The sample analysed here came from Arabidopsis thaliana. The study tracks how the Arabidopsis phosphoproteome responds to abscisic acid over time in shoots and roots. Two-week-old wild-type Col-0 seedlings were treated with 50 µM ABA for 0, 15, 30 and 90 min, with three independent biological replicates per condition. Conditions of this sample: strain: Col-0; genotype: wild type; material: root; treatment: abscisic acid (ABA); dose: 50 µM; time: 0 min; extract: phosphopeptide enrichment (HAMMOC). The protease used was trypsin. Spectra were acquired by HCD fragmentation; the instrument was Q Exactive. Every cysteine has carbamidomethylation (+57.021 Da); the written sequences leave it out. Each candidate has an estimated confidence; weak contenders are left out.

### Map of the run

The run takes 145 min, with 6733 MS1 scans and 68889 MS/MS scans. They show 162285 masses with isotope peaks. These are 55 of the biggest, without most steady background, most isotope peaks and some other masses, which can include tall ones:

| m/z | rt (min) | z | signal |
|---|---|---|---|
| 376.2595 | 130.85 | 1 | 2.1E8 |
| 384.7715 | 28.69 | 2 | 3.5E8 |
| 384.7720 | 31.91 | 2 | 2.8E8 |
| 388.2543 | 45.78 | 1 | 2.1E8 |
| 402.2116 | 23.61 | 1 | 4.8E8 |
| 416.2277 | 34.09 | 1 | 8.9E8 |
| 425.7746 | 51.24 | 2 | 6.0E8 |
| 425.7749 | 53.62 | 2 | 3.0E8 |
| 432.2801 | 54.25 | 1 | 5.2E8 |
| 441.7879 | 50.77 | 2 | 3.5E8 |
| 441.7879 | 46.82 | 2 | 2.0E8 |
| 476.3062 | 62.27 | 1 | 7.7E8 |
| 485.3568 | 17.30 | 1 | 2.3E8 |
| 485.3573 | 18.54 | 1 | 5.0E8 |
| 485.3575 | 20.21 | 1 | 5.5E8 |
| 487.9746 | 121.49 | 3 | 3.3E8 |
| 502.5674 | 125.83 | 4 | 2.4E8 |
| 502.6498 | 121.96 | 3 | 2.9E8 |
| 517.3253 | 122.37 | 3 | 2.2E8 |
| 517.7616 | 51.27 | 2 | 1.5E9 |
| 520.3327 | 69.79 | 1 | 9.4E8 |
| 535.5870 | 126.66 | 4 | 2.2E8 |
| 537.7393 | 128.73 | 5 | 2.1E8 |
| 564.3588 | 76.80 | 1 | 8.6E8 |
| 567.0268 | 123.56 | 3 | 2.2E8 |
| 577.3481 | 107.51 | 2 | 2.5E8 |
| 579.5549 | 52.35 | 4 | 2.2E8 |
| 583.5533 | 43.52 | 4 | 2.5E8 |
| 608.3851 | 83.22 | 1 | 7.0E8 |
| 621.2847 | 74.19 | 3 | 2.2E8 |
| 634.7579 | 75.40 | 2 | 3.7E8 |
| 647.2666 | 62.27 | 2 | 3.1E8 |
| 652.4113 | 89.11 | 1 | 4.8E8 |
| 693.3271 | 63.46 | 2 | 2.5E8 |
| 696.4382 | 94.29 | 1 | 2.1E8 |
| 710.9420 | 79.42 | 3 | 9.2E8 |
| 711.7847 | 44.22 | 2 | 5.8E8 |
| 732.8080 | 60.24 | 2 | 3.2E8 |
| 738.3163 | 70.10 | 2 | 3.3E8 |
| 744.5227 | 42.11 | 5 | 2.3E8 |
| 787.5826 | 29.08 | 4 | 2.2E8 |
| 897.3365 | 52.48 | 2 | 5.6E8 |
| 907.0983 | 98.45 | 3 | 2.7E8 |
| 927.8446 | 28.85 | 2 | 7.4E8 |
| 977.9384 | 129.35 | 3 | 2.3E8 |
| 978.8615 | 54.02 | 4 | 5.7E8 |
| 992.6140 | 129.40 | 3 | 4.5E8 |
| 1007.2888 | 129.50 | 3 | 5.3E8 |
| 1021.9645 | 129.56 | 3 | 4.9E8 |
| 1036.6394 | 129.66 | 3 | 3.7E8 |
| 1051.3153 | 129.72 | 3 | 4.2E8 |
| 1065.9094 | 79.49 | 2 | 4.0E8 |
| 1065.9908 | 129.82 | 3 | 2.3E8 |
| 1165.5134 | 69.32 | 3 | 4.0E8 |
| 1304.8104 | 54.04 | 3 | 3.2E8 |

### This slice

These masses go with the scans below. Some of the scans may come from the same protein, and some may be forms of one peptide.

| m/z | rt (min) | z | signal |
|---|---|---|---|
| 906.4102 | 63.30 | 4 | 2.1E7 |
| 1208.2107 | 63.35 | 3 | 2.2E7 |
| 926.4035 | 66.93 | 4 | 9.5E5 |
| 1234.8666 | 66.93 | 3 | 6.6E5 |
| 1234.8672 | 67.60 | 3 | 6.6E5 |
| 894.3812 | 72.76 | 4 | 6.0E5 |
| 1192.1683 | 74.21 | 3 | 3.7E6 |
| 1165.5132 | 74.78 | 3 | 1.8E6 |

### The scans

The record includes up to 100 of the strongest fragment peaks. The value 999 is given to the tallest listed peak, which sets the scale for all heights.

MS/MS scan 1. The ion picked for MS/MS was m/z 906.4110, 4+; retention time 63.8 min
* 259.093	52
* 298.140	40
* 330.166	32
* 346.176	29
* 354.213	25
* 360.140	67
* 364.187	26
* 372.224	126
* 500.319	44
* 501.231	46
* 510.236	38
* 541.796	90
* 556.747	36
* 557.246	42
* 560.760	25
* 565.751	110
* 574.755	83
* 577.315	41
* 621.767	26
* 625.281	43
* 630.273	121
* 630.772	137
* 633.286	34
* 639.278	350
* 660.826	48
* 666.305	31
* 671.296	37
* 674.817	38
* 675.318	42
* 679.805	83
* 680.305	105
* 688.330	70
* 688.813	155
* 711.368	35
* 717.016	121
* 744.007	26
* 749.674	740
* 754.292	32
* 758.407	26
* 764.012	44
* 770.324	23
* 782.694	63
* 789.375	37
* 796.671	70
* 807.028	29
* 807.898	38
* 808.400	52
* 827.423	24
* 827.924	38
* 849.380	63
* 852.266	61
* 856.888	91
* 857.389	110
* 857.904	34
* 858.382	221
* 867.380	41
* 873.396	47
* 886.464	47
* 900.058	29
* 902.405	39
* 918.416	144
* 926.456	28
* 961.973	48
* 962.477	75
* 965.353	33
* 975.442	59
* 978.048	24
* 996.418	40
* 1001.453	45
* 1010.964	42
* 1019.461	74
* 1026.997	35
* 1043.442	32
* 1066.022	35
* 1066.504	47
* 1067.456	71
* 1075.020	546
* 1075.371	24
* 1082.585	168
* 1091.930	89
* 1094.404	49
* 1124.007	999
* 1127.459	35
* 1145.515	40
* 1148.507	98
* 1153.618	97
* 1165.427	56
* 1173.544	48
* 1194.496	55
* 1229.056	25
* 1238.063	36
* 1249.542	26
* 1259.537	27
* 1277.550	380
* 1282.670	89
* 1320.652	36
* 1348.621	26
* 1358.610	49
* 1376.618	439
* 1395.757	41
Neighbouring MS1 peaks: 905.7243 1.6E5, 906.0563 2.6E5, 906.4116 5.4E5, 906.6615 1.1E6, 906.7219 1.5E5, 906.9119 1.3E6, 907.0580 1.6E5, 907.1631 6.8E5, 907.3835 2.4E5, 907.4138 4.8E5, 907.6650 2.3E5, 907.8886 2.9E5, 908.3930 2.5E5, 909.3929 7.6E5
Matched peaks:
372.224  y3 +PQK
500.319  y4 +K
758.407  y6 +EE
886.464  y7 +Q
1082.585  y9 +PV
541.796  y9 2+
1153.618  y10 +A
577.315  y10 2+
1282.670  y11 +E
1395.757  y12 +I
827.423  y14 2+ +EE
975.442  y16 2+ +S[+79.9663]E
1010.964  y17 2+ +A
1124.007  y19 2+ +PE
749.674  y19 3+
1173.544  y20 2+ +V
782.694  y20 3+
1238.063  y21 2+ +E
902.405  y23 3+ +TE
688.330  b7
789.375  b8 +T
918.416  b9 +E
1019.461  b10 +T
510.236  b10 2+
1148.507  b11 +E
574.755  b11 2+
1277.550  b12 +E
639.278  b12 2+
1376.618  b13 +V
688.813  b13 2+
354.213  y3-H2O
926.456  y16-H3PO4 2+
961.973  y17-H3PO4 2+
1075.020  y19-H3PO4 2+
1229.056  y21-H2O 2+
671.296  b7-NH3
1001.453  b10-H2O
501.231  b10-H2O 2+
565.751  b11-H2O 2+
1259.537  b12-H2O
630.273  b12-H2O 2+
1358.610  b13-H2O
679.805  b13-H2O 2+
680.305  b13-NH3 2+
1348.621  a13
259.093  internal-EE
298.140  internal-PEA
360.140  internal-ETE
711.368  internal-PVQEEK
630.772  b12-H2O 2+ isotope
827.924  y14 2+ isotope
962.477  y17-H3PO4 2+ isotope
Matches:
1) KTGGNTETETEEVPEAS[+79.9663]EEEIEAPVQEEKPQK - confident
From: Proton pump-interactor 1 (PPI1, O23144)

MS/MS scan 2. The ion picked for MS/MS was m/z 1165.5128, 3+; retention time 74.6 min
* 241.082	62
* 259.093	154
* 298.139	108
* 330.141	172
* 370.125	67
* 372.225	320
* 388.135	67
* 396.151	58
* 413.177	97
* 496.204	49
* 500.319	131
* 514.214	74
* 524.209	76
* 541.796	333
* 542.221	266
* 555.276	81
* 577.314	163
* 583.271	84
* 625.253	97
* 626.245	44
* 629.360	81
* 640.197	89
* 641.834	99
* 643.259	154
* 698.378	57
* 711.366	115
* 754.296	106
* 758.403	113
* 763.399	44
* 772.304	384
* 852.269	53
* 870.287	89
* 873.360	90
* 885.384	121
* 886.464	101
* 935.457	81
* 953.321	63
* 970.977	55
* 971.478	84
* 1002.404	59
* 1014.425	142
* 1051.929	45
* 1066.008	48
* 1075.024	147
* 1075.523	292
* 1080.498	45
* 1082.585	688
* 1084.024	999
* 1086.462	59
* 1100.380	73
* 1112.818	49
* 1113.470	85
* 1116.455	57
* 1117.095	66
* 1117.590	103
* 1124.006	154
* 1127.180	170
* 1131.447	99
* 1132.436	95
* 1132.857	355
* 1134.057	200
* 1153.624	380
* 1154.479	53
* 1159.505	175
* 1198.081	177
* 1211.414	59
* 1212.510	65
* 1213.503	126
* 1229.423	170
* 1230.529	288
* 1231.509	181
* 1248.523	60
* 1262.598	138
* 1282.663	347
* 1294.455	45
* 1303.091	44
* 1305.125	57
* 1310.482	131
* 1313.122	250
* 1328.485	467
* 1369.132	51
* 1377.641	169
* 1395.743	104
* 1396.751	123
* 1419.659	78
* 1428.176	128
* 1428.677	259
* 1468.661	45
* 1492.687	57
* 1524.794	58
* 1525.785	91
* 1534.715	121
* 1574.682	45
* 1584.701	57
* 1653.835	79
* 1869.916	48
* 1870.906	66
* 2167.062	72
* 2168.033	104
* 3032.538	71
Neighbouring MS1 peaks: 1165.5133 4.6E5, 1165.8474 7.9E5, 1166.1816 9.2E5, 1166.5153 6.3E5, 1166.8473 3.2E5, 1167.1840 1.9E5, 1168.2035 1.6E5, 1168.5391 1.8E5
Against scan 1, this peptide measures about 128.10 Da lighter. The peaks in common include that scan's y6, y7, y9, y9 2+, y10, y10 2+, y11 and y12.
Matched peaks:
372.225  y3 +PQK
500.319  y4 +K
629.360  y5 +E
758.403  y6 +E
886.464  y7 +Q
1082.585  y9 +PV
541.796  y9 2+
1153.624  y10 +A
577.314  y10 2+
1282.663  y11 +E
641.834  y11 2+
1395.743  y12 +I
698.378  y12 2+
1524.794  y13 +E
1653.835  y14 +E
1869.916  y16 +SE
935.457  y16 2+
970.977  y17 2+ +A
1084.024  y19 2+ +PE
1198.081  y21 2+ +EV
1262.598  y22 2+ +E
1313.122  y23 2+ +T
1377.641  y24 2+ +E
1428.176  y25 2+ +T
1492.687  y26 2+ +E
1112.818  y29 3+ +GNT[+79.9663]
330.141  b4
640.197  b6 +T[+79.9663]E
870.287  b8 +TE
1100.380  b10 +TE
1229.423  b11 +E
1328.485  b12 +V
1075.024  y19-H2O 2+
1369.132  y24-NH3 2+
1419.659  y25-NH3 2+
1574.682  y27-NH3 2+
413.177  b5-H3PO4
542.221  b6-H3PO4
772.304  b8-H3PO4
852.269  b8-H2O
873.360  b9-H3PO4
953.321  b9-H2O
1002.404  b10-H3PO4
1131.447  b11-H3PO4
1211.414  b11-H2O
1310.482  b12-H2O
1132.857  parent-H3PO4 3+
1159.505  parent-H2O 3+
241.082  internal-EE-H2O
259.093  internal-EE
298.139  internal-PEA
370.125  internal-EEE-H2O
388.135  internal-EEE
514.214  internal-PEASE
583.271  internal-PVQEE
643.259  internal-PEASEE
711.366  internal-PVQEEK
971.478  y17 2+ isotope
1075.523  y19-H2O 2+ isotope
1396.751  y12 isotope
1428.677  y25 2+ isotope
1525.785  y13 isotope
1870.906  y16 isotope
Matches:
1) TGGNT[+79.9663]ETETEEVPEASEEEIEAPVQEEKPQK - possible
2) T[+79.9663]GGNTETETEEVPEASEEEIEAPVQEEKPQK - unlikely
Localization is not certain.
From: Proton pump-interactor 1 (PPI1, O23144)

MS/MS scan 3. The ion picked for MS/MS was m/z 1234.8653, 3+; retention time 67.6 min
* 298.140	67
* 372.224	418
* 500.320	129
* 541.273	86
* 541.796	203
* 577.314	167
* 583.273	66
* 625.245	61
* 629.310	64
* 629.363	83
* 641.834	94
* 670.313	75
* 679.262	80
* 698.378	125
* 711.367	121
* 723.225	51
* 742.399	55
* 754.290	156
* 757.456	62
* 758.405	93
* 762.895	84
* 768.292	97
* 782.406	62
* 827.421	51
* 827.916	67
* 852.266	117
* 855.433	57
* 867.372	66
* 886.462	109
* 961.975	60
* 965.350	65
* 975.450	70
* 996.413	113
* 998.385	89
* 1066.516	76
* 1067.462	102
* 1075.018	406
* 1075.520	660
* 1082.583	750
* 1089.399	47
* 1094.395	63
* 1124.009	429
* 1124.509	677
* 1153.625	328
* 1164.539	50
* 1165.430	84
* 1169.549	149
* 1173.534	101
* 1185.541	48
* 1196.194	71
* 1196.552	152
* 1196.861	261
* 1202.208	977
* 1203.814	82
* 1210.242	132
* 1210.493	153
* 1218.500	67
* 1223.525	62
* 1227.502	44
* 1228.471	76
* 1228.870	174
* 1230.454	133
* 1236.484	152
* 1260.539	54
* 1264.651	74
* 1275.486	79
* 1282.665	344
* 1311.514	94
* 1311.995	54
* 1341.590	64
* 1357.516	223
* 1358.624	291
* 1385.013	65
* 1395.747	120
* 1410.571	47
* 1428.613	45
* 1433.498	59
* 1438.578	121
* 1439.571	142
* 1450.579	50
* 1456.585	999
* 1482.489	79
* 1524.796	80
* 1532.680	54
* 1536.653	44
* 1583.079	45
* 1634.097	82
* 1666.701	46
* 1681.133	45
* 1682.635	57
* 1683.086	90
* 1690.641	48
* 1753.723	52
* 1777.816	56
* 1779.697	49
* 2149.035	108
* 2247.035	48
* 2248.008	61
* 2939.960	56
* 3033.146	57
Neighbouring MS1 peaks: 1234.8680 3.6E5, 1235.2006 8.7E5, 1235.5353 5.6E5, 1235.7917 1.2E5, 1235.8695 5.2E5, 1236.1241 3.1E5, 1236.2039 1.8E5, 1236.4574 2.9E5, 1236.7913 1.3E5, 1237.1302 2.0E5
Against scan 1, the neutral mass is about 79.96 Da heavier. Shared peaks include that scan's y10, y10 2+, y11, y12, y14 2+, y16 2+, y19 2+ and y20 2+. Moved by the same mass, divided by the ion's charge: scan 1's b7 to 768.292, b9 to 998.385, b11 to 1228.471, b12 to 1357.516, b12 2+ to 679.262.
Matched peaks:
372.224  y3 +PQK
500.320  y4 +K
629.363  y5 +E
758.405  y6 +E
886.462  y7 +Q
1082.583  y9 +PV
541.796  y9 2+
1153.625  y10 +A
577.314  y10 2+
1282.665  y11 +E
641.834  y11 2+
1395.747  y12 +I
698.378  y12 2+
1524.796  y13 +E
762.895  y13 2+
827.421  y14 2+ +E
975.450  y16 2+ +S[+79.9663]E
1124.009  y19 2+ +PEA
1173.534  y20 2+ +V
1532.680  y26 2+
768.292  b7
998.385  b9 +TE
1228.471  b11 +TE
1357.516  b12 +E
679.262  b12 2+
1456.585  b13 +V
1753.723  b16 +PEA
1275.486  b22 2+
1264.651  y11-H2O
961.975  y17-H3PO4 2+
2149.035  y19-H3PO4
1075.018  y19-H3PO4 2+
1164.539  y20-H2O 2+
541.273  b6-H3PO4
670.313  b7-H3PO4
1358.624  b13-H3PO4
1438.578  b13-H2O
1439.571  b13-NH3
1202.208  parent-H3PO4 3+
1228.870  parent-H2O 3+
298.140  internal-PEA
583.273  internal-PVQEE
711.367  internal-PVQEEK
723.225  internal-PEAS[+79.9663]EE
827.916  y14 2+ isotope
1075.520  y19-H3PO4 2+ isotope
1124.509  y19 2+ isotope
Matches:
1) KT[+79.9663]GGNTETETEEVPEAS[+79.9663]EEEIEAPVQEEKPQK - likely
2) KTGGNT[+79.9663]ETETEEVPEAS[+79.9663]EEEIEAPVQEEKPQK - unlikely
Localization is not certain.
From: Proton pump-interactor 1 (PPI1, O23144)

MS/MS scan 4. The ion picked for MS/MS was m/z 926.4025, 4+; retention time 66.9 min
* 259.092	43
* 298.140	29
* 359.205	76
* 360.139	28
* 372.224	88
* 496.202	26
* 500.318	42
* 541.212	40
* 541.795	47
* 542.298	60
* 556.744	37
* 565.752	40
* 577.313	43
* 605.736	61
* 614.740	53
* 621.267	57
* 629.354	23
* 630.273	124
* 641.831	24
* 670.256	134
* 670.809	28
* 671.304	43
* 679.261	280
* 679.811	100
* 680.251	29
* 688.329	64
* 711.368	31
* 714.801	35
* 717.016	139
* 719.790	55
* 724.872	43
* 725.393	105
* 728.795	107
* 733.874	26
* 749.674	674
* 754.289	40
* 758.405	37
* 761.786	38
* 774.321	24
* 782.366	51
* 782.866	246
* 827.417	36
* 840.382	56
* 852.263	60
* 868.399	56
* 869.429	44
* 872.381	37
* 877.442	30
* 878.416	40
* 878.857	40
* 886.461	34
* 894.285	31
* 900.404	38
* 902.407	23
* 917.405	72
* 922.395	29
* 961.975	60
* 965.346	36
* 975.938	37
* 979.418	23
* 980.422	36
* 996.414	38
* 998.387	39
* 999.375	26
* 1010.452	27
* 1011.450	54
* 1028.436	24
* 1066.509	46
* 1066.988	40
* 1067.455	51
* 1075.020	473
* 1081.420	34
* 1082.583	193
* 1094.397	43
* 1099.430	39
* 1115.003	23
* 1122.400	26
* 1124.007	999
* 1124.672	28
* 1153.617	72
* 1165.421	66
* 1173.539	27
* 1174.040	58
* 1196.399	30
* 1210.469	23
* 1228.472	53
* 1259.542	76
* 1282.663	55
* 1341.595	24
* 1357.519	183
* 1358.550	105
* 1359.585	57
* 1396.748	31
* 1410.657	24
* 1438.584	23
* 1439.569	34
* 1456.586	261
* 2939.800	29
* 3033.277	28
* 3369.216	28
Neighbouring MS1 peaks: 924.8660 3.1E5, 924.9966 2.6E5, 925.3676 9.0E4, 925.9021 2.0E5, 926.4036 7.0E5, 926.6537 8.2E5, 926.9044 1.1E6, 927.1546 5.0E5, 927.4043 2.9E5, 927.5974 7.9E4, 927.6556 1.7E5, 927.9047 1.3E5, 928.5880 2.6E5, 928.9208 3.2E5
Against scan 1, this peptide measures about 79.97 Da heavier. The peaks in common include scan 1's y10, y10 2+, y11, y14 2+, y19 2+, y19 3+, y20 2+ and y23 3+. Moved by the same mass, divided by the ion's charge: that scan's b9 to 998.387, b10 to 1099.430, b11 to 1228.472, b11 2+ to 614.740, b12 to 1357.519.
Matched peaks:
372.224  y3 +PQK
500.318  y4 +K
758.405  y6 +EE
886.461  y7 +Q
1082.583  y9 +PV
541.795  y9 2+
1153.617  y10 +A
577.313  y10 2+
1282.663  y11 +E
641.831  y11 2+
827.417  y14 2+ +EEI
1124.007  y19 2+
749.674  y19 3+
1173.539  y20 2+ +V
902.407  y23 3+ +TEE
688.329  b7
998.387  b9 +T[+79.9663]E
1099.430  b10 +T
1228.472  b11 +E
614.740  b11 2+
1357.519  b12 +E
679.261  b12 2+
1456.586  b13 +V
728.795  b13 2+
869.429  y7-NH3
961.975  y17-H3PO4 2+
1075.020  y19-H3PO4 2+
1115.003  y19-H2O 2+
671.304  b7-NH3
900.404  b9-H3PO4
1081.420  b10-H2O
541.212  b10-H2O 2+
1210.469  b11-H2O
565.752  b11-H3PO4 2+
605.736  b11-H2O 2+
1259.542  b12-H3PO4
630.273  b12-H3PO4 2+
670.256  b12-H2O 2+
1438.584  b13-H2O
1439.569  b13-NH3
679.811  b13-H3PO4 2+
719.790  b13-H2O 2+
259.092  internal-EE
298.140  internal-PEA
360.139  internal-ETE
711.368  internal-PVQEEK
542.298  y9 2+ isotope
1174.040  y20 2+ isotope
Matches:
1) KTGGNTET[+79.9663]ETEEVPEAS[+79.9663]EEEIEAPVQEEKPQK - probable
2) KTGGNT[+79.9663]ETETEEVPEAS[+79.9663]EEEIEAPVQEEKPQK - unlikely
Localization is not certain.
From: Proton pump-interactor 1 (PPI1, O23144)

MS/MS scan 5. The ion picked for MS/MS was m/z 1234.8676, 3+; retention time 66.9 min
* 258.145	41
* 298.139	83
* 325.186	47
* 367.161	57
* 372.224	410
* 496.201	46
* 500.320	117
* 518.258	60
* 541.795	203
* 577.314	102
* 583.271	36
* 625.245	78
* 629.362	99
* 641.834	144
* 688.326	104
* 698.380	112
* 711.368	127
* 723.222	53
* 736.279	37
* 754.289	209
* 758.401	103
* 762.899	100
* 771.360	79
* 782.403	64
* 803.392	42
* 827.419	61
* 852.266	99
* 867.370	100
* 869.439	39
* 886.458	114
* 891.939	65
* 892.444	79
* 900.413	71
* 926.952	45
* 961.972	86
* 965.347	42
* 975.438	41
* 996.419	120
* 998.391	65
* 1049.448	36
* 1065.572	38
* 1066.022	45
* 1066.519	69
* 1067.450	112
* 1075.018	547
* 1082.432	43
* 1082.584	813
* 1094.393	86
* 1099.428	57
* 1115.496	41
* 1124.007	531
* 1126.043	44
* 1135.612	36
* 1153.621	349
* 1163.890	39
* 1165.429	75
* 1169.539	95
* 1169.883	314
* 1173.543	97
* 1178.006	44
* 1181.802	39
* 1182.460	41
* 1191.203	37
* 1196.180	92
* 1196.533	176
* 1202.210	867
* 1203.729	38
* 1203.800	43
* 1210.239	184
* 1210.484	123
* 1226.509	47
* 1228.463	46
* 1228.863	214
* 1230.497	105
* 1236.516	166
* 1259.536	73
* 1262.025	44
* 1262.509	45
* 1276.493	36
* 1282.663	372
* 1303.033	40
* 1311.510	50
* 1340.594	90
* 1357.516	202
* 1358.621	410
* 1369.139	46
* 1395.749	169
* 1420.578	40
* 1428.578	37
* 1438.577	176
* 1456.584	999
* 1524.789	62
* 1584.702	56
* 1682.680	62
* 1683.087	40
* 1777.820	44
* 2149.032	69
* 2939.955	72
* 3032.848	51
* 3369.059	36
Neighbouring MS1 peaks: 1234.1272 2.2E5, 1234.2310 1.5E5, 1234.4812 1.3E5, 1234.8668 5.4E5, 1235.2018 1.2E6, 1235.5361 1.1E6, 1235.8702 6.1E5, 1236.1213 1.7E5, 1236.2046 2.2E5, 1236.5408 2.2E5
Same neutral mass as scan 4, at another charge and at about the same time. The peaks in common include that scan's y9 2+, y10, y10 2+, y11, y11 2+, y14 2+, y19 2+ and y20 2+.
Matched peaks:
372.224  y3 +PQK
500.320  y4 +K
629.362  y5 +E
758.401  y6 +E
886.458  y7 +Q
1082.584  y9 +PV
541.795  y9 2+
1153.621  y10 +A
577.314  y10 2+
1282.663  y11 +E
641.834  y11 2+
1395.749  y12 +I
698.380  y12 2+
1524.789  y13 +E
762.899  y13 2+
827.419  y14 2+ +E
891.939  y15 2+ +E
975.438  y16 2+ +S[+79.9663]
1124.007  y19 2+ +PEA
1173.543  y20 2+ +V
688.326  b7
998.391  b9 +T[+79.9663]E
1099.428  b10 +T
1228.463  b11 +E
1357.516  b12 +E
1456.584  b13 +V
1682.680  b15 +PE
258.145  y2-NH3
869.439  y7-NH3
1135.612  y10-H2O
961.972  y17-H3PO4 2+
2149.032  y19-H3PO4
1075.018  y19-H3PO4 2+
1115.496  y19-NH3 2+
771.360  b8-H3PO4
900.413  b9-H3PO4
1259.536  b12-H3PO4
1438.577  b13-H2O
1584.702  b15-H3PO4
1226.509  b22-H3PO4 2+
1262.025  b23-H3PO4 2+
1202.210  parent-H3PO4 3+
1228.863  parent-H2O 3+
298.139  internal-PEA
325.186  internal-PVQ
583.271  internal-PVQEE
711.368  internal-PVQEEK
723.222  internal-PEAS[+79.9663]EE
892.444  y15 2+ isotope
Matches:
1) KTGGNTET[+79.9663]ETEEVPEAS[+79.9663]EEEIEAPVQEEKPQK - likely
2) KTGGNT[+79.9663]ETETEEVPEAS[+79.9663]EEEIEAPVQEEKPQK - unlikely
3) KT[+79.9663]GGNTETETEEVPEAS[+79.9663]EEEIEAPVQEEKPQK - unlikely
Localization is not certain.
From: Proton pump-interactor 1 (PPI1, O23144)

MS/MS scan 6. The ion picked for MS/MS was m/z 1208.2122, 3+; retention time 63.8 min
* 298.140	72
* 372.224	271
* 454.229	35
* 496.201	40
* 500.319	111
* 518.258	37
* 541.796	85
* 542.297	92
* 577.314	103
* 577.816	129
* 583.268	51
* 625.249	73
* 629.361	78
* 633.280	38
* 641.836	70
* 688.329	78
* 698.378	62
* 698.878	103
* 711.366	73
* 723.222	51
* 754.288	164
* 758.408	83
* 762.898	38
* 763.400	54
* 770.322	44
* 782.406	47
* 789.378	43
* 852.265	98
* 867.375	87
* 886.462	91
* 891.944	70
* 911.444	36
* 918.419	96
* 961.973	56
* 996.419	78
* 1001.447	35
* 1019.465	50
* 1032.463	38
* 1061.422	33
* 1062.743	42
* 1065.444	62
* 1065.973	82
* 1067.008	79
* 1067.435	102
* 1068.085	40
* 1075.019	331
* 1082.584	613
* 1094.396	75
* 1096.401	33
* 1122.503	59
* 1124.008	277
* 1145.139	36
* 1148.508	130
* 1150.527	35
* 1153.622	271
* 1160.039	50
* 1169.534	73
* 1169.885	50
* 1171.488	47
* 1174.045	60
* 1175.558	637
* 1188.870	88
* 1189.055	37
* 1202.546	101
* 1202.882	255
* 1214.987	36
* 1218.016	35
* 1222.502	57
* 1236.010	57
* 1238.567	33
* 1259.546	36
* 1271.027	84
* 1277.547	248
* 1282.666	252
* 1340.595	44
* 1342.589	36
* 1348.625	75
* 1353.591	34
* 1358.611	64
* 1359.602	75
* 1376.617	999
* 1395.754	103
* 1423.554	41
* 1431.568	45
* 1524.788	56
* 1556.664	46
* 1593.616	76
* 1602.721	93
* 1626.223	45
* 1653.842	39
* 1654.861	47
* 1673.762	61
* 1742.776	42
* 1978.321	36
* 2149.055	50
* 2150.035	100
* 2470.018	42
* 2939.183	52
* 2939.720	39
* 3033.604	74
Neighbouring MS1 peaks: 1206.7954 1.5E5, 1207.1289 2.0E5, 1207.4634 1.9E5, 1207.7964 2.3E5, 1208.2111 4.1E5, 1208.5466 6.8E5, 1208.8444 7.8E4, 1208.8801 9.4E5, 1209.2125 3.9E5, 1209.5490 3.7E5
Same neutral mass as scan 1, at another charge and at about the same time. The peaks in common include that scan's y7, y9, y9 2+, y10, y10 2+, y11, y12 and y19 2+.
Matched peaks:
372.224  y3 +PQK
500.319  y4 +K
629.361  y5 +E
758.408  y6 +E
886.462  y7 +Q
1082.584  y9 +PV
541.796  y9 2+
1153.622  y10 +A
577.314  y10 2+
1282.666  y11 +E
641.836  y11 2+
1395.754  y12 +I
698.378  y12 2+
1524.788  y13 +E
762.898  y13 2+
1653.842  y14 +E
891.944  y15 2+ +E
1124.008  y19 2+
688.329  b7
789.378  b8 +T
918.419  b9 +E
1019.465  b10 +T
1148.508  b11 +E
1277.547  b12 +E
1376.617  b13 +V
1602.721  b15 +PE
1673.762  b16 +A
2470.018  b22
1271.027  b23 2+ +A
1626.223  b29 2+
961.973  y17-H3PO4 2+
1075.019  y19-H3PO4 2+
1001.447  b10-H2O
1259.546  b12-H2O
1358.611  b13-H2O
1359.602  b13-NH3
1742.776  b17-H3PO4
1065.444  b20-H3PO4 2+
1348.625  a13
1175.558  parent-H3PO4 3+
1202.546  parent-NH3 3+
298.140  internal-PEA
454.229  internal-PVQE
711.366  internal-PVQEEK
723.222  internal-PEAS[+79.9663]EE
542.297  y9 2+ isotope
577.816  y10 2+ isotope
698.878  y12 2+ isotope
763.400  y13 2+ isotope
1202.882  parent-NH3 3+ isotope
Matches:
1) KTGGNTETETEEVPEAS[+79.9663]EEEIEAPVQEEKPQK - confident
From: Proton pump-interactor 1 (PPI1, O23144)

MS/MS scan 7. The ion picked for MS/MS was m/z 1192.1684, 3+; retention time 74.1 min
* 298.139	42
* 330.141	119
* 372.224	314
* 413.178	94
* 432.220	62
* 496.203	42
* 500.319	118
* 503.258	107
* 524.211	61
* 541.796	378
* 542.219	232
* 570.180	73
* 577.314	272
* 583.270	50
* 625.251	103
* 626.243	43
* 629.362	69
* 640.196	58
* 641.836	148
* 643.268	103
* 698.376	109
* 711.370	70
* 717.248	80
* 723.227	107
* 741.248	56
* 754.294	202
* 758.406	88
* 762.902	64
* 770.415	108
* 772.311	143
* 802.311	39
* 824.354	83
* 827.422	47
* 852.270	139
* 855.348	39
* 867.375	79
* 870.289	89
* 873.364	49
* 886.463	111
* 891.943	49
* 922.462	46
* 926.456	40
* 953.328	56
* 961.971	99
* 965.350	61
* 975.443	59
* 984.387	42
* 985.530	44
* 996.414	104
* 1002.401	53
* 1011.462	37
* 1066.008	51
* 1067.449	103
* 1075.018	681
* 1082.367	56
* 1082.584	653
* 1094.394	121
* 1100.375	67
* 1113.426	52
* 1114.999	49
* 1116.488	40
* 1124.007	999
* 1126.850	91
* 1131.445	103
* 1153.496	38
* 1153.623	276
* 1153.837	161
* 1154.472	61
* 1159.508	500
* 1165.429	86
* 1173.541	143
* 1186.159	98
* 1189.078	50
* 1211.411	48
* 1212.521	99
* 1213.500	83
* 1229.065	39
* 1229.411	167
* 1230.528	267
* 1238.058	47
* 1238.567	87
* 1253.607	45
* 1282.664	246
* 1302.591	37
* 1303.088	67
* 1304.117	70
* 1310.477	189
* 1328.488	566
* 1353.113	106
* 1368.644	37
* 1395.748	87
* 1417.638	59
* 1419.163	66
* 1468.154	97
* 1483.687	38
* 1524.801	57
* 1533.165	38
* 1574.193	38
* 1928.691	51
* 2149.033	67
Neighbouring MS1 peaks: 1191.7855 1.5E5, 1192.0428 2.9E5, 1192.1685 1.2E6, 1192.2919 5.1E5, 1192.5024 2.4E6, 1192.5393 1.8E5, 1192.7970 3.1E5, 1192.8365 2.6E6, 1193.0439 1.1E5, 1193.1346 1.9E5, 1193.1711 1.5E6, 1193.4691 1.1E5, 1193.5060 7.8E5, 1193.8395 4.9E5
Relative to scan 6, this peptide measures about 48.13 Da lighter. Shared peaks include scan 6's y11, y11 2+, y12, y12 2+, y13, y13 2+, y15 2+ and y19 2+. Moved by the same mass: scan 6's b7 to 640.196 (b6 here), b8 to 741.248 (b7 here), b9 to 870.289 (b8 here), b11 to 1100.375 (b10 here), b12 to 1229.411 (b11 here).
Matched peaks:
372.224  y3 +PQK
500.319  y4 +K
629.362  y5 +E
758.406  y6 +E
886.463  y7 +Q
985.530  y8 +V
1082.584  y9 +P
541.796  y9 2+
1153.623  y10 +A
577.314  y10 2+
1282.664  y11 +E
641.836  y11 2+
1395.748  y12 +I
698.376  y12 2+
1524.801  y13 +E
762.902  y13 2+
827.422  y14 2+ +E
891.943  y15 2+ +E
975.443  y16 2+ +S[+79.9663]
1124.007  y19 2+ +PEA
1173.541  y20 2+ +V
1238.058  y21 2+ +E
1302.591  y22 2+ +E
1353.113  y23 2+ +T
1417.638  y24 2+ +E
1468.154  y25 2+ +T
330.141  b4
640.196  b6 +T[+79.9663]E
741.248  b7 +T
870.289  b8 +E
1100.375  b10 +TE
1229.411  b11 +E
1328.488  b12 +V
926.456  y16-H3PO4 2+
961.971  y17-H3PO4 2+
2149.033  y19-H3PO4
1075.018  y19-H3PO4 2+
1114.999  y19-H2O 2+
1189.078  y21-H3PO4 2+
1229.065  y21-H2O 2+
1304.117  y23-H3PO4 2+
1368.644  y24-H3PO4 2+
1419.163  y25-H3PO4 2+
1483.687  y26-H3PO4 2+
1574.193  y27-H3PO4 2+
413.178  b5-H3PO4
542.219  b6-H3PO4
643.268  b7-H3PO4
772.311  b8-H3PO4
852.270  b8-H2O
873.364  b9-H3PO4
953.328  b9-H2O
1002.401  b10-H3PO4
1082.367  b10-H2O
1131.445  b11-H3PO4
1211.411  b11-H2O
1310.477  b12-H2O
1159.508  parent-H3PO4 3+
1186.159  parent-H2O 3+
298.139  internal-PEA
583.270  internal-PVQEE
711.370  internal-PVQEEK
723.227  internal-PEAS[+79.9663]EE
1238.567  y21 2+ isotope
1303.088  y22 2+ isotope
Matches:
1) TGGNT[+79.9663]ETETEEVPEAS[+79.9663]EEEIEAPVQEEKPQK - probable
2) T[+79.9663]GGNTETETEEVPEAS[+79.9663]EEEIEAPVQEEKPQK - unlikely
Localization is not certain.
From: Proton pump-interactor 1 (PPI1, O23144)

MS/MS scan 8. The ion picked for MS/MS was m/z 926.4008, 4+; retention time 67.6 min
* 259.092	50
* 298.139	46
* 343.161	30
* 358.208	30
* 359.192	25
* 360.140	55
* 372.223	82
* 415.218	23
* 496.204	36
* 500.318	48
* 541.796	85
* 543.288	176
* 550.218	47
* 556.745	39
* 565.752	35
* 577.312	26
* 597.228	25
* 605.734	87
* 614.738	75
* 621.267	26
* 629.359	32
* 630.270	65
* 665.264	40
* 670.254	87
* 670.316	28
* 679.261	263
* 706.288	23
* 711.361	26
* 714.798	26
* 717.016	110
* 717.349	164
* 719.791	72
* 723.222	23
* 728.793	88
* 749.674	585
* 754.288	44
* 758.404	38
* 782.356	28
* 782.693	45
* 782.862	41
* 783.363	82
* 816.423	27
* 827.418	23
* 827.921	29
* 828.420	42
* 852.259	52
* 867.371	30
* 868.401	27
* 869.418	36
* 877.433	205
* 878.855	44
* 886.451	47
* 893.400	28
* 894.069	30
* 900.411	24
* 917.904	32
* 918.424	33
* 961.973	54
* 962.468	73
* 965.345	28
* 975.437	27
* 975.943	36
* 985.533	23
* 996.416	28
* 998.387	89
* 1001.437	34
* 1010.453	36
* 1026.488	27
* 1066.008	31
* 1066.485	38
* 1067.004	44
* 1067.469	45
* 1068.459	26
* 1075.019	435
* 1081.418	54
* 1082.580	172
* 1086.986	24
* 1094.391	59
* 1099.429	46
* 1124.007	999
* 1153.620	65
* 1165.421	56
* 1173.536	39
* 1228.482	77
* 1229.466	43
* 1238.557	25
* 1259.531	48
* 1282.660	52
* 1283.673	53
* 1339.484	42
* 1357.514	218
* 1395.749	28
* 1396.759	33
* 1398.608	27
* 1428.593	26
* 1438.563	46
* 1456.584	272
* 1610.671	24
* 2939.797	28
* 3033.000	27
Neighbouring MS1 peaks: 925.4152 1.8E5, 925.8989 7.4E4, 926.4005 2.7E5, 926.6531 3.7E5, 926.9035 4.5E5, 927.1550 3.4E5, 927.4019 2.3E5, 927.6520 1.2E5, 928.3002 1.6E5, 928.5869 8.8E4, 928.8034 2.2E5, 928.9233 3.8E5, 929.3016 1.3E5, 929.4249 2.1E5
Matched peaks:
372.223  y3 +PQK
500.318  y4 +K
629.359  y5 +E
758.404  y6 +E
886.451  y7 +Q
985.533  y8 +V
1082.580  y9 +P
541.796  y9 2+
1153.620  y10 +A
577.312  y10 2+
1282.660  y11 +E
1395.749  y12 +I
827.418  y14 2+ +EE
975.437  y16 2+ +S[+79.9663]E
1124.007  y19 2+ +PEA
749.674  y19 3+
1173.536  y20 2+ +V
782.693  y20 3+
998.387  b9
1099.429  b10 +T
550.218  b10 2+
1228.482  b11 +E
614.738  b11 2+
1357.514  b12 +E
679.261  b12 2+
1456.584  b13 +V
728.793  b13 2+
961.973  y17-H3PO4 2+
1026.488  y18-H3PO4 2+
1066.485  y18-H2O 2+
1075.019  y19-H3PO4 2+
670.316  b7-H3PO4
900.411  b9-H3PO4
1081.418  b10-H2O
565.752  b11-H3PO4 2+
605.734  b11-H2O 2+
1259.531  b12-H3PO4
630.270  b12-H3PO4 2+
670.254  b12-H2O 2+
1438.563  b13-H2O
719.791  b13-H2O 2+
1428.593  a13
259.092  internal-EE
298.139  internal-PEA
360.140  internal-ETE
723.222  internal-PEAS[+79.9663]EE
827.921  y14 2+ isotope
828.420  y14 2+ 2nd isotope
962.468  y17-H3PO4 2+ isotope
975.943  y16 2+ isotope
1283.673  y11 isotope
1396.759  y12 isotope
Matches:
1) KTGGNT[+79.9663]ETETEEVPEAS[+79.9663]EEEIEAPVQEEKPQK - possible
2) KT[+79.9663]GGNTETETEEVPEAS[+79.9663]EEEIEAPVQEEKPQK - unlikely
3) KTGGNTET[+79.9663]ETEEVPEAS[+79.9663]EEEIEAPVQEEKPQK - unlikely
Localization is not certain.
From: Proton pump-interactor 1 (PPI1, O23144)

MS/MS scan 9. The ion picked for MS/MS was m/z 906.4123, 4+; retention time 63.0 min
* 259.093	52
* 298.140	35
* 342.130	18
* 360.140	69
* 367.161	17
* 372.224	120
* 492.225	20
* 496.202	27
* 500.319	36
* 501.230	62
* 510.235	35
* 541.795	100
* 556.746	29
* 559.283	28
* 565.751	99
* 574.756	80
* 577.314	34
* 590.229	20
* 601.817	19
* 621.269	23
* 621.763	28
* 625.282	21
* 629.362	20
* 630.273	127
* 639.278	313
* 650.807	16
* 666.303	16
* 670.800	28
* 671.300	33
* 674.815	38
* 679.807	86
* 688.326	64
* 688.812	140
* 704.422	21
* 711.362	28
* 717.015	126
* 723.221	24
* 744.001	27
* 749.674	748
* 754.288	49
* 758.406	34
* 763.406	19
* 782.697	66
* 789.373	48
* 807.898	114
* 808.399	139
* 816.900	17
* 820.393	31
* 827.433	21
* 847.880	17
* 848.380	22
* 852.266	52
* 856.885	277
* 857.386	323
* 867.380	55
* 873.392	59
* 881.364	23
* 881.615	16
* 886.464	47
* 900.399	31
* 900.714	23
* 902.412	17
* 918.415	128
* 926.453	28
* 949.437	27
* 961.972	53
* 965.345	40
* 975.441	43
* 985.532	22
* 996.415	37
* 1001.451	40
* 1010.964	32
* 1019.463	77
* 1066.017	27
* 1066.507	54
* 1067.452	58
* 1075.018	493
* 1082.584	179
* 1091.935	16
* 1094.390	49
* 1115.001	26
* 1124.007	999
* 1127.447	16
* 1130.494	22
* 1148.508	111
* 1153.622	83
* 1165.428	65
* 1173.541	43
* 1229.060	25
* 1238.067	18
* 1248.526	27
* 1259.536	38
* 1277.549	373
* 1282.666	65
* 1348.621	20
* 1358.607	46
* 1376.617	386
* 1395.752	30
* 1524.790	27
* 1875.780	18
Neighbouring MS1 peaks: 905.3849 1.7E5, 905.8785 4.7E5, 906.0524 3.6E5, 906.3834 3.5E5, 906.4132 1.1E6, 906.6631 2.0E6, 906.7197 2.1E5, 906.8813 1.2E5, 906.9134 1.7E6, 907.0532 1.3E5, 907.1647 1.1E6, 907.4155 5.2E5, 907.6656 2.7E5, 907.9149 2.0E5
The same precursor as scan 1. Shared peaks include scan 1's y16 2+, y17 2+, y19 2+, y19 3+, y20 2+, y20 3+, y21 2+ and y23 3+.
Matched peaks:
372.224  y3 +PQK
500.319  y4 +K
629.362  y5 +E
758.406  y6 +E
886.464  y7 +Q
985.532  y8 +V
1082.584  y9 +P
541.795  y9 2+
1153.622  y10 +A
577.314  y10 2+
1282.666  y11 +E
1395.752  y12 +I
1524.790  y13 +E
975.441  y16 2+ +S[+79.9663]EE
1010.964  y17 2+ +A
1124.007  y19 2+ +PE
749.674  y19 3+
1173.541  y20 2+ +V
782.697  y20 3+
1238.067  y21 2+ +E
902.412  y23 3+ +TE
559.283  b6
688.326  b7 +E
789.373  b8 +T
918.415  b9 +E
1019.463  b10 +T
510.235  b10 2+
1148.508  b11 +E
574.756  b11 2+
1277.549  b12 +E
639.278  b12 2+
1376.617  b13 +V
688.812  b13 2+
926.453  y16-H3PO4 2+
961.972  y17-H3PO4 2+
1075.018  y19-H3PO4 2+
1115.001  y19-H2O 2+
1229.060  y21-H2O 2+
671.300  b7-NH3
900.399  b9-H2O
1001.451  b10-H2O
501.230  b10-H2O 2+
1130.494  b11-H2O
565.751  b11-H2O 2+
1259.536  b12-H2O
630.273  b12-H2O 2+
1358.607  b13-H2O
679.807  b13-H2O 2+
1348.621  a13
259.093  internal-EE
298.140  internal-PEA
342.130  internal-ETE-H2O
360.140  internal-ETE
711.362  internal-PVQEEK
723.221  internal-PEAS[+79.9663]EE
Matches:
1) KTGGNTETETEEVPEAS[+79.9663]EEEIEAPVQEEKPQK - confident
From: Proton pump-interactor 1 (PPI1, O23144)

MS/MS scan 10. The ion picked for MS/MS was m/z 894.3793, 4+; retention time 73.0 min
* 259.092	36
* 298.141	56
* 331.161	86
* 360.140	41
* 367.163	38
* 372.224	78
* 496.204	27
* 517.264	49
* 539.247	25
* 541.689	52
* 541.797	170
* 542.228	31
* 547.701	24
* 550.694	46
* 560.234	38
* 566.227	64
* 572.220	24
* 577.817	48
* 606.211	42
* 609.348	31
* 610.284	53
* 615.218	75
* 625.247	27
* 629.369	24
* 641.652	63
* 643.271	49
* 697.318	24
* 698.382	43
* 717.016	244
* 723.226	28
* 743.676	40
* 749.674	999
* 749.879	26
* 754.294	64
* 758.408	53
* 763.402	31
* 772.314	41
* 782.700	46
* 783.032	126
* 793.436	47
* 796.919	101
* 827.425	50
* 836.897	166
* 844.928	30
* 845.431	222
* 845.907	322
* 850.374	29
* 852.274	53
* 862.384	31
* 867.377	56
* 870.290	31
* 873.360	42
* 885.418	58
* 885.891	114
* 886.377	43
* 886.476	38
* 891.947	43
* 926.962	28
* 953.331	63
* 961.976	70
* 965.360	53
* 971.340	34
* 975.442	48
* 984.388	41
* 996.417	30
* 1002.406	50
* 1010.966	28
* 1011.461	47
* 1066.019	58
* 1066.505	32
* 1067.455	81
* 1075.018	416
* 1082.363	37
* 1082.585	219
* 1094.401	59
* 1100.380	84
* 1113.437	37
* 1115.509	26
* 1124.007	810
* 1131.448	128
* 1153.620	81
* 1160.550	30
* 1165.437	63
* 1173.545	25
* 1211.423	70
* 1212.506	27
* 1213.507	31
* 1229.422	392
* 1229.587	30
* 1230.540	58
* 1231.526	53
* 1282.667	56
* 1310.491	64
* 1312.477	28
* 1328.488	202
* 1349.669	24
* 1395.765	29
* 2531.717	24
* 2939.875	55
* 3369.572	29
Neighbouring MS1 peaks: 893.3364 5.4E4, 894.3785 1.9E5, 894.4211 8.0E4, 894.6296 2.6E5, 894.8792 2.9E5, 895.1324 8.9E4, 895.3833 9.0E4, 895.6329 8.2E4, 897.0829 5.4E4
Same neutral mass as scan 7, in a different charge state. A modification may sit on another residue here, which would move the fragments between the two sites. Recurring here: that scan's y11, y12, y12 2+, y14 2+, y15 2+, y16 2+, y19 2+ and y20 2+.
Matched peaks:
372.224  y3 +PQK
629.369  y5 +EK
758.408  y6 +E
886.476  y7 +Q
1082.585  y9 +PV
541.797  y9 2+
1153.620  y10 +A
1282.667  y11 +E
1395.765  y12 +I
698.382  y12 2+
827.425  y14 2+ +EE
891.947  y15 2+ +E
975.442  y16 2+ +S[+79.9663]
1010.966  y17 2+ +A
1124.007  y19 2+ +PE
749.674  y19 3+
1173.545  y20 2+ +V
782.700  y20 3+
870.290  b8
971.340  b9 +T
1100.380  b10 +E
1229.422  b11 +E
1328.488  b12 +V
961.976  y17-H3PO4 2+
1075.018  y19-H3PO4 2+
1115.509  y19-NH3 2+
542.228  b6-H3PO4
643.271  b7-H3PO4
723.226  b7-H2O
772.314  b8-H3PO4
852.274  b8-H2O
873.360  b9-H3PO4
953.331  b9-H2O
1002.406  b10-H3PO4
1082.363  b10-H2O
1131.448  b11-H3PO4
1211.423  b11-H2O
1310.491  b12-H2O
259.092  internal-EE
298.141  internal-PEA
360.140  internal-ETE
783.032  y20 3+ isotope
1011.461  y17 2+ isotope
Matches:
1) T[+79.9663]GGNTETETEEVPEAS[+79.9663]EEEIEAPVQEEKPQK - possible
2) TGGNTET[+79.9663]ETEEVPEAS[+79.9663]EEEIEAPVQEEKPQK - unlikely
3) TGGNT[+79.9663]ETETEEVPEAS[+79.9663]EEEIEAPVQEEKPQK - unlikely
Localization is not certain.
From: Proton pump-interactor 1 (PPI1, O23144)

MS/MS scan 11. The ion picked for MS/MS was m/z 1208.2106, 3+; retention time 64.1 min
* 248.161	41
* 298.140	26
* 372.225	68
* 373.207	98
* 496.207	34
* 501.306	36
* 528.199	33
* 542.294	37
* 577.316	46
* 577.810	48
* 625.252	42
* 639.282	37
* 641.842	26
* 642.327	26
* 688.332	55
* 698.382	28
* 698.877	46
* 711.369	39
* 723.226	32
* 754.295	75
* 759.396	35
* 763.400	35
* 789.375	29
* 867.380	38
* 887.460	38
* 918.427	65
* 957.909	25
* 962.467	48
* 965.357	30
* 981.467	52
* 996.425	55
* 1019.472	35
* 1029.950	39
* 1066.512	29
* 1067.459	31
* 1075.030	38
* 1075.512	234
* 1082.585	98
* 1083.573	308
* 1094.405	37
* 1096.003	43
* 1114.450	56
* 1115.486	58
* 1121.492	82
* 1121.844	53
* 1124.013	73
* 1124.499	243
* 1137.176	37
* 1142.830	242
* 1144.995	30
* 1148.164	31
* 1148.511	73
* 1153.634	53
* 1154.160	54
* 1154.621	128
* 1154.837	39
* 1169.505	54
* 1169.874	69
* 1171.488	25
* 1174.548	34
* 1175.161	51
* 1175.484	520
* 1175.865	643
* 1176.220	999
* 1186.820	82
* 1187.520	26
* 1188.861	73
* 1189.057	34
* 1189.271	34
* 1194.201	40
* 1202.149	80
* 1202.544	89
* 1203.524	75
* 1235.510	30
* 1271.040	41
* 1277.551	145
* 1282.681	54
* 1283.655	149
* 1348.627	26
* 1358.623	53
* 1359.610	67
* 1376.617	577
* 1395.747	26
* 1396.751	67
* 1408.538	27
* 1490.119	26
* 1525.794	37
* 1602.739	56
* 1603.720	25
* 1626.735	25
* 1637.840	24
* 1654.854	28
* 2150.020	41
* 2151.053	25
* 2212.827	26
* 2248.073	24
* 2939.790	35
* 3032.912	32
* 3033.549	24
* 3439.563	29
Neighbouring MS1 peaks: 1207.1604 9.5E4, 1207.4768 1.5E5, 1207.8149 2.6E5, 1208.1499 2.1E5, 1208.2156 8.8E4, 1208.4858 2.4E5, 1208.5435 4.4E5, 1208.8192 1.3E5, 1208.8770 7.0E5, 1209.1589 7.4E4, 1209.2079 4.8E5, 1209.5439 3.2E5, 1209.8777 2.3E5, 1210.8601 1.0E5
Same precursor as scan 6 and at about the same time. Recurring here: scan 6's y9, y10, y10 2+, y11, y11 2+, y12, y12 2+ and y19 2+.
Matched peaks:
372.225  y3 +PQK
1082.585  y9
1153.634  y10 +A
577.316  y10 2+
1282.681  y11 +E
641.842  y11 2+
1395.747  y12 +I
698.382  y12 2+
1124.013  y19 2+
688.332  b7
789.375  b8 +T
918.427  b9 +E
1019.472  b10 +T
1148.511  b11 +E
1277.551  b12 +E
639.282  b12 2+
1376.617  b13 +V
1602.739  b15 +PE
1114.450  b20 2+
1235.510  b22 2+ +IE
1271.040  b23 2+ +A
1075.030  y19-H3PO4 2+
1115.486  y19-NH3 2+
2248.073  y20-H3PO4
1189.057  y21-H3PO4 2+
1358.623  b13-H2O
1359.610  b13-NH3
1348.627  a13
1202.544  parent-NH3 3+
298.140  internal-PEA
711.369  internal-PVQEEK
723.226  internal-PEAS[+79.9663]EE
Matches:
1) KTGGNTETETEEVPEAS[+79.9663]EEEIEAPVQEEKPQK - probable
From: Proton pump-interactor 1 (PPI1, O23144)

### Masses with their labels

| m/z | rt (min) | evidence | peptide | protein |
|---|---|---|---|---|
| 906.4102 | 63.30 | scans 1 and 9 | KTGGNTETETEEVPEAS[+79.9663]EEEIEAPVQEEKPQK | PPI1 |
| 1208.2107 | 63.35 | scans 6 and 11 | KTGGNTETETEEVPEAS[+79.9663]EEEIEAPVQEEKPQK | PPI1 |
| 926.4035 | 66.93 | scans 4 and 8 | KTGGNTET[+79.9663]ETEEVPEAS[+79.9663]EEEIEAPVQEEKPQK (site uncertain) | PPI1 |
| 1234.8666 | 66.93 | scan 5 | KTGGNTET[+79.9663]ETEEVPEAS[+79.9663]EEEIEAPVQEEKPQK (site uncertain) | PPI1 |
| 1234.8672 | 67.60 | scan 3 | KT[+79.9663]GGNTETETEEVPEAS[+79.9663]EEEIEAPVQEEKPQK (site uncertain) | PPI1 |
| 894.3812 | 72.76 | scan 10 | T[+79.9663]GGNTETETEEVPEAS[+79.9663]EEEIEAPVQEEKPQK (site uncertain) | PPI1 |
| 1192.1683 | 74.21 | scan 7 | TGGNT[+79.9663]ETETEEVPEAS[+79.9663]EEEIEAPVQEEKPQK (site uncertain) | PPI1 |
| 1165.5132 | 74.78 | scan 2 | TGGNT[+79.9663]ETETEEVPEASEEEIEAPVQEEKPQK (site uncertain) | PPI1 |

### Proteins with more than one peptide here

- Scans 1, 2, 3, 4, 5, 6, 7, 8, 9, 10 and 11: 2 peptides of Proton pump-interactor 1 (PPI1, O23144). These scans cover residues 524-555 of its 612 residues.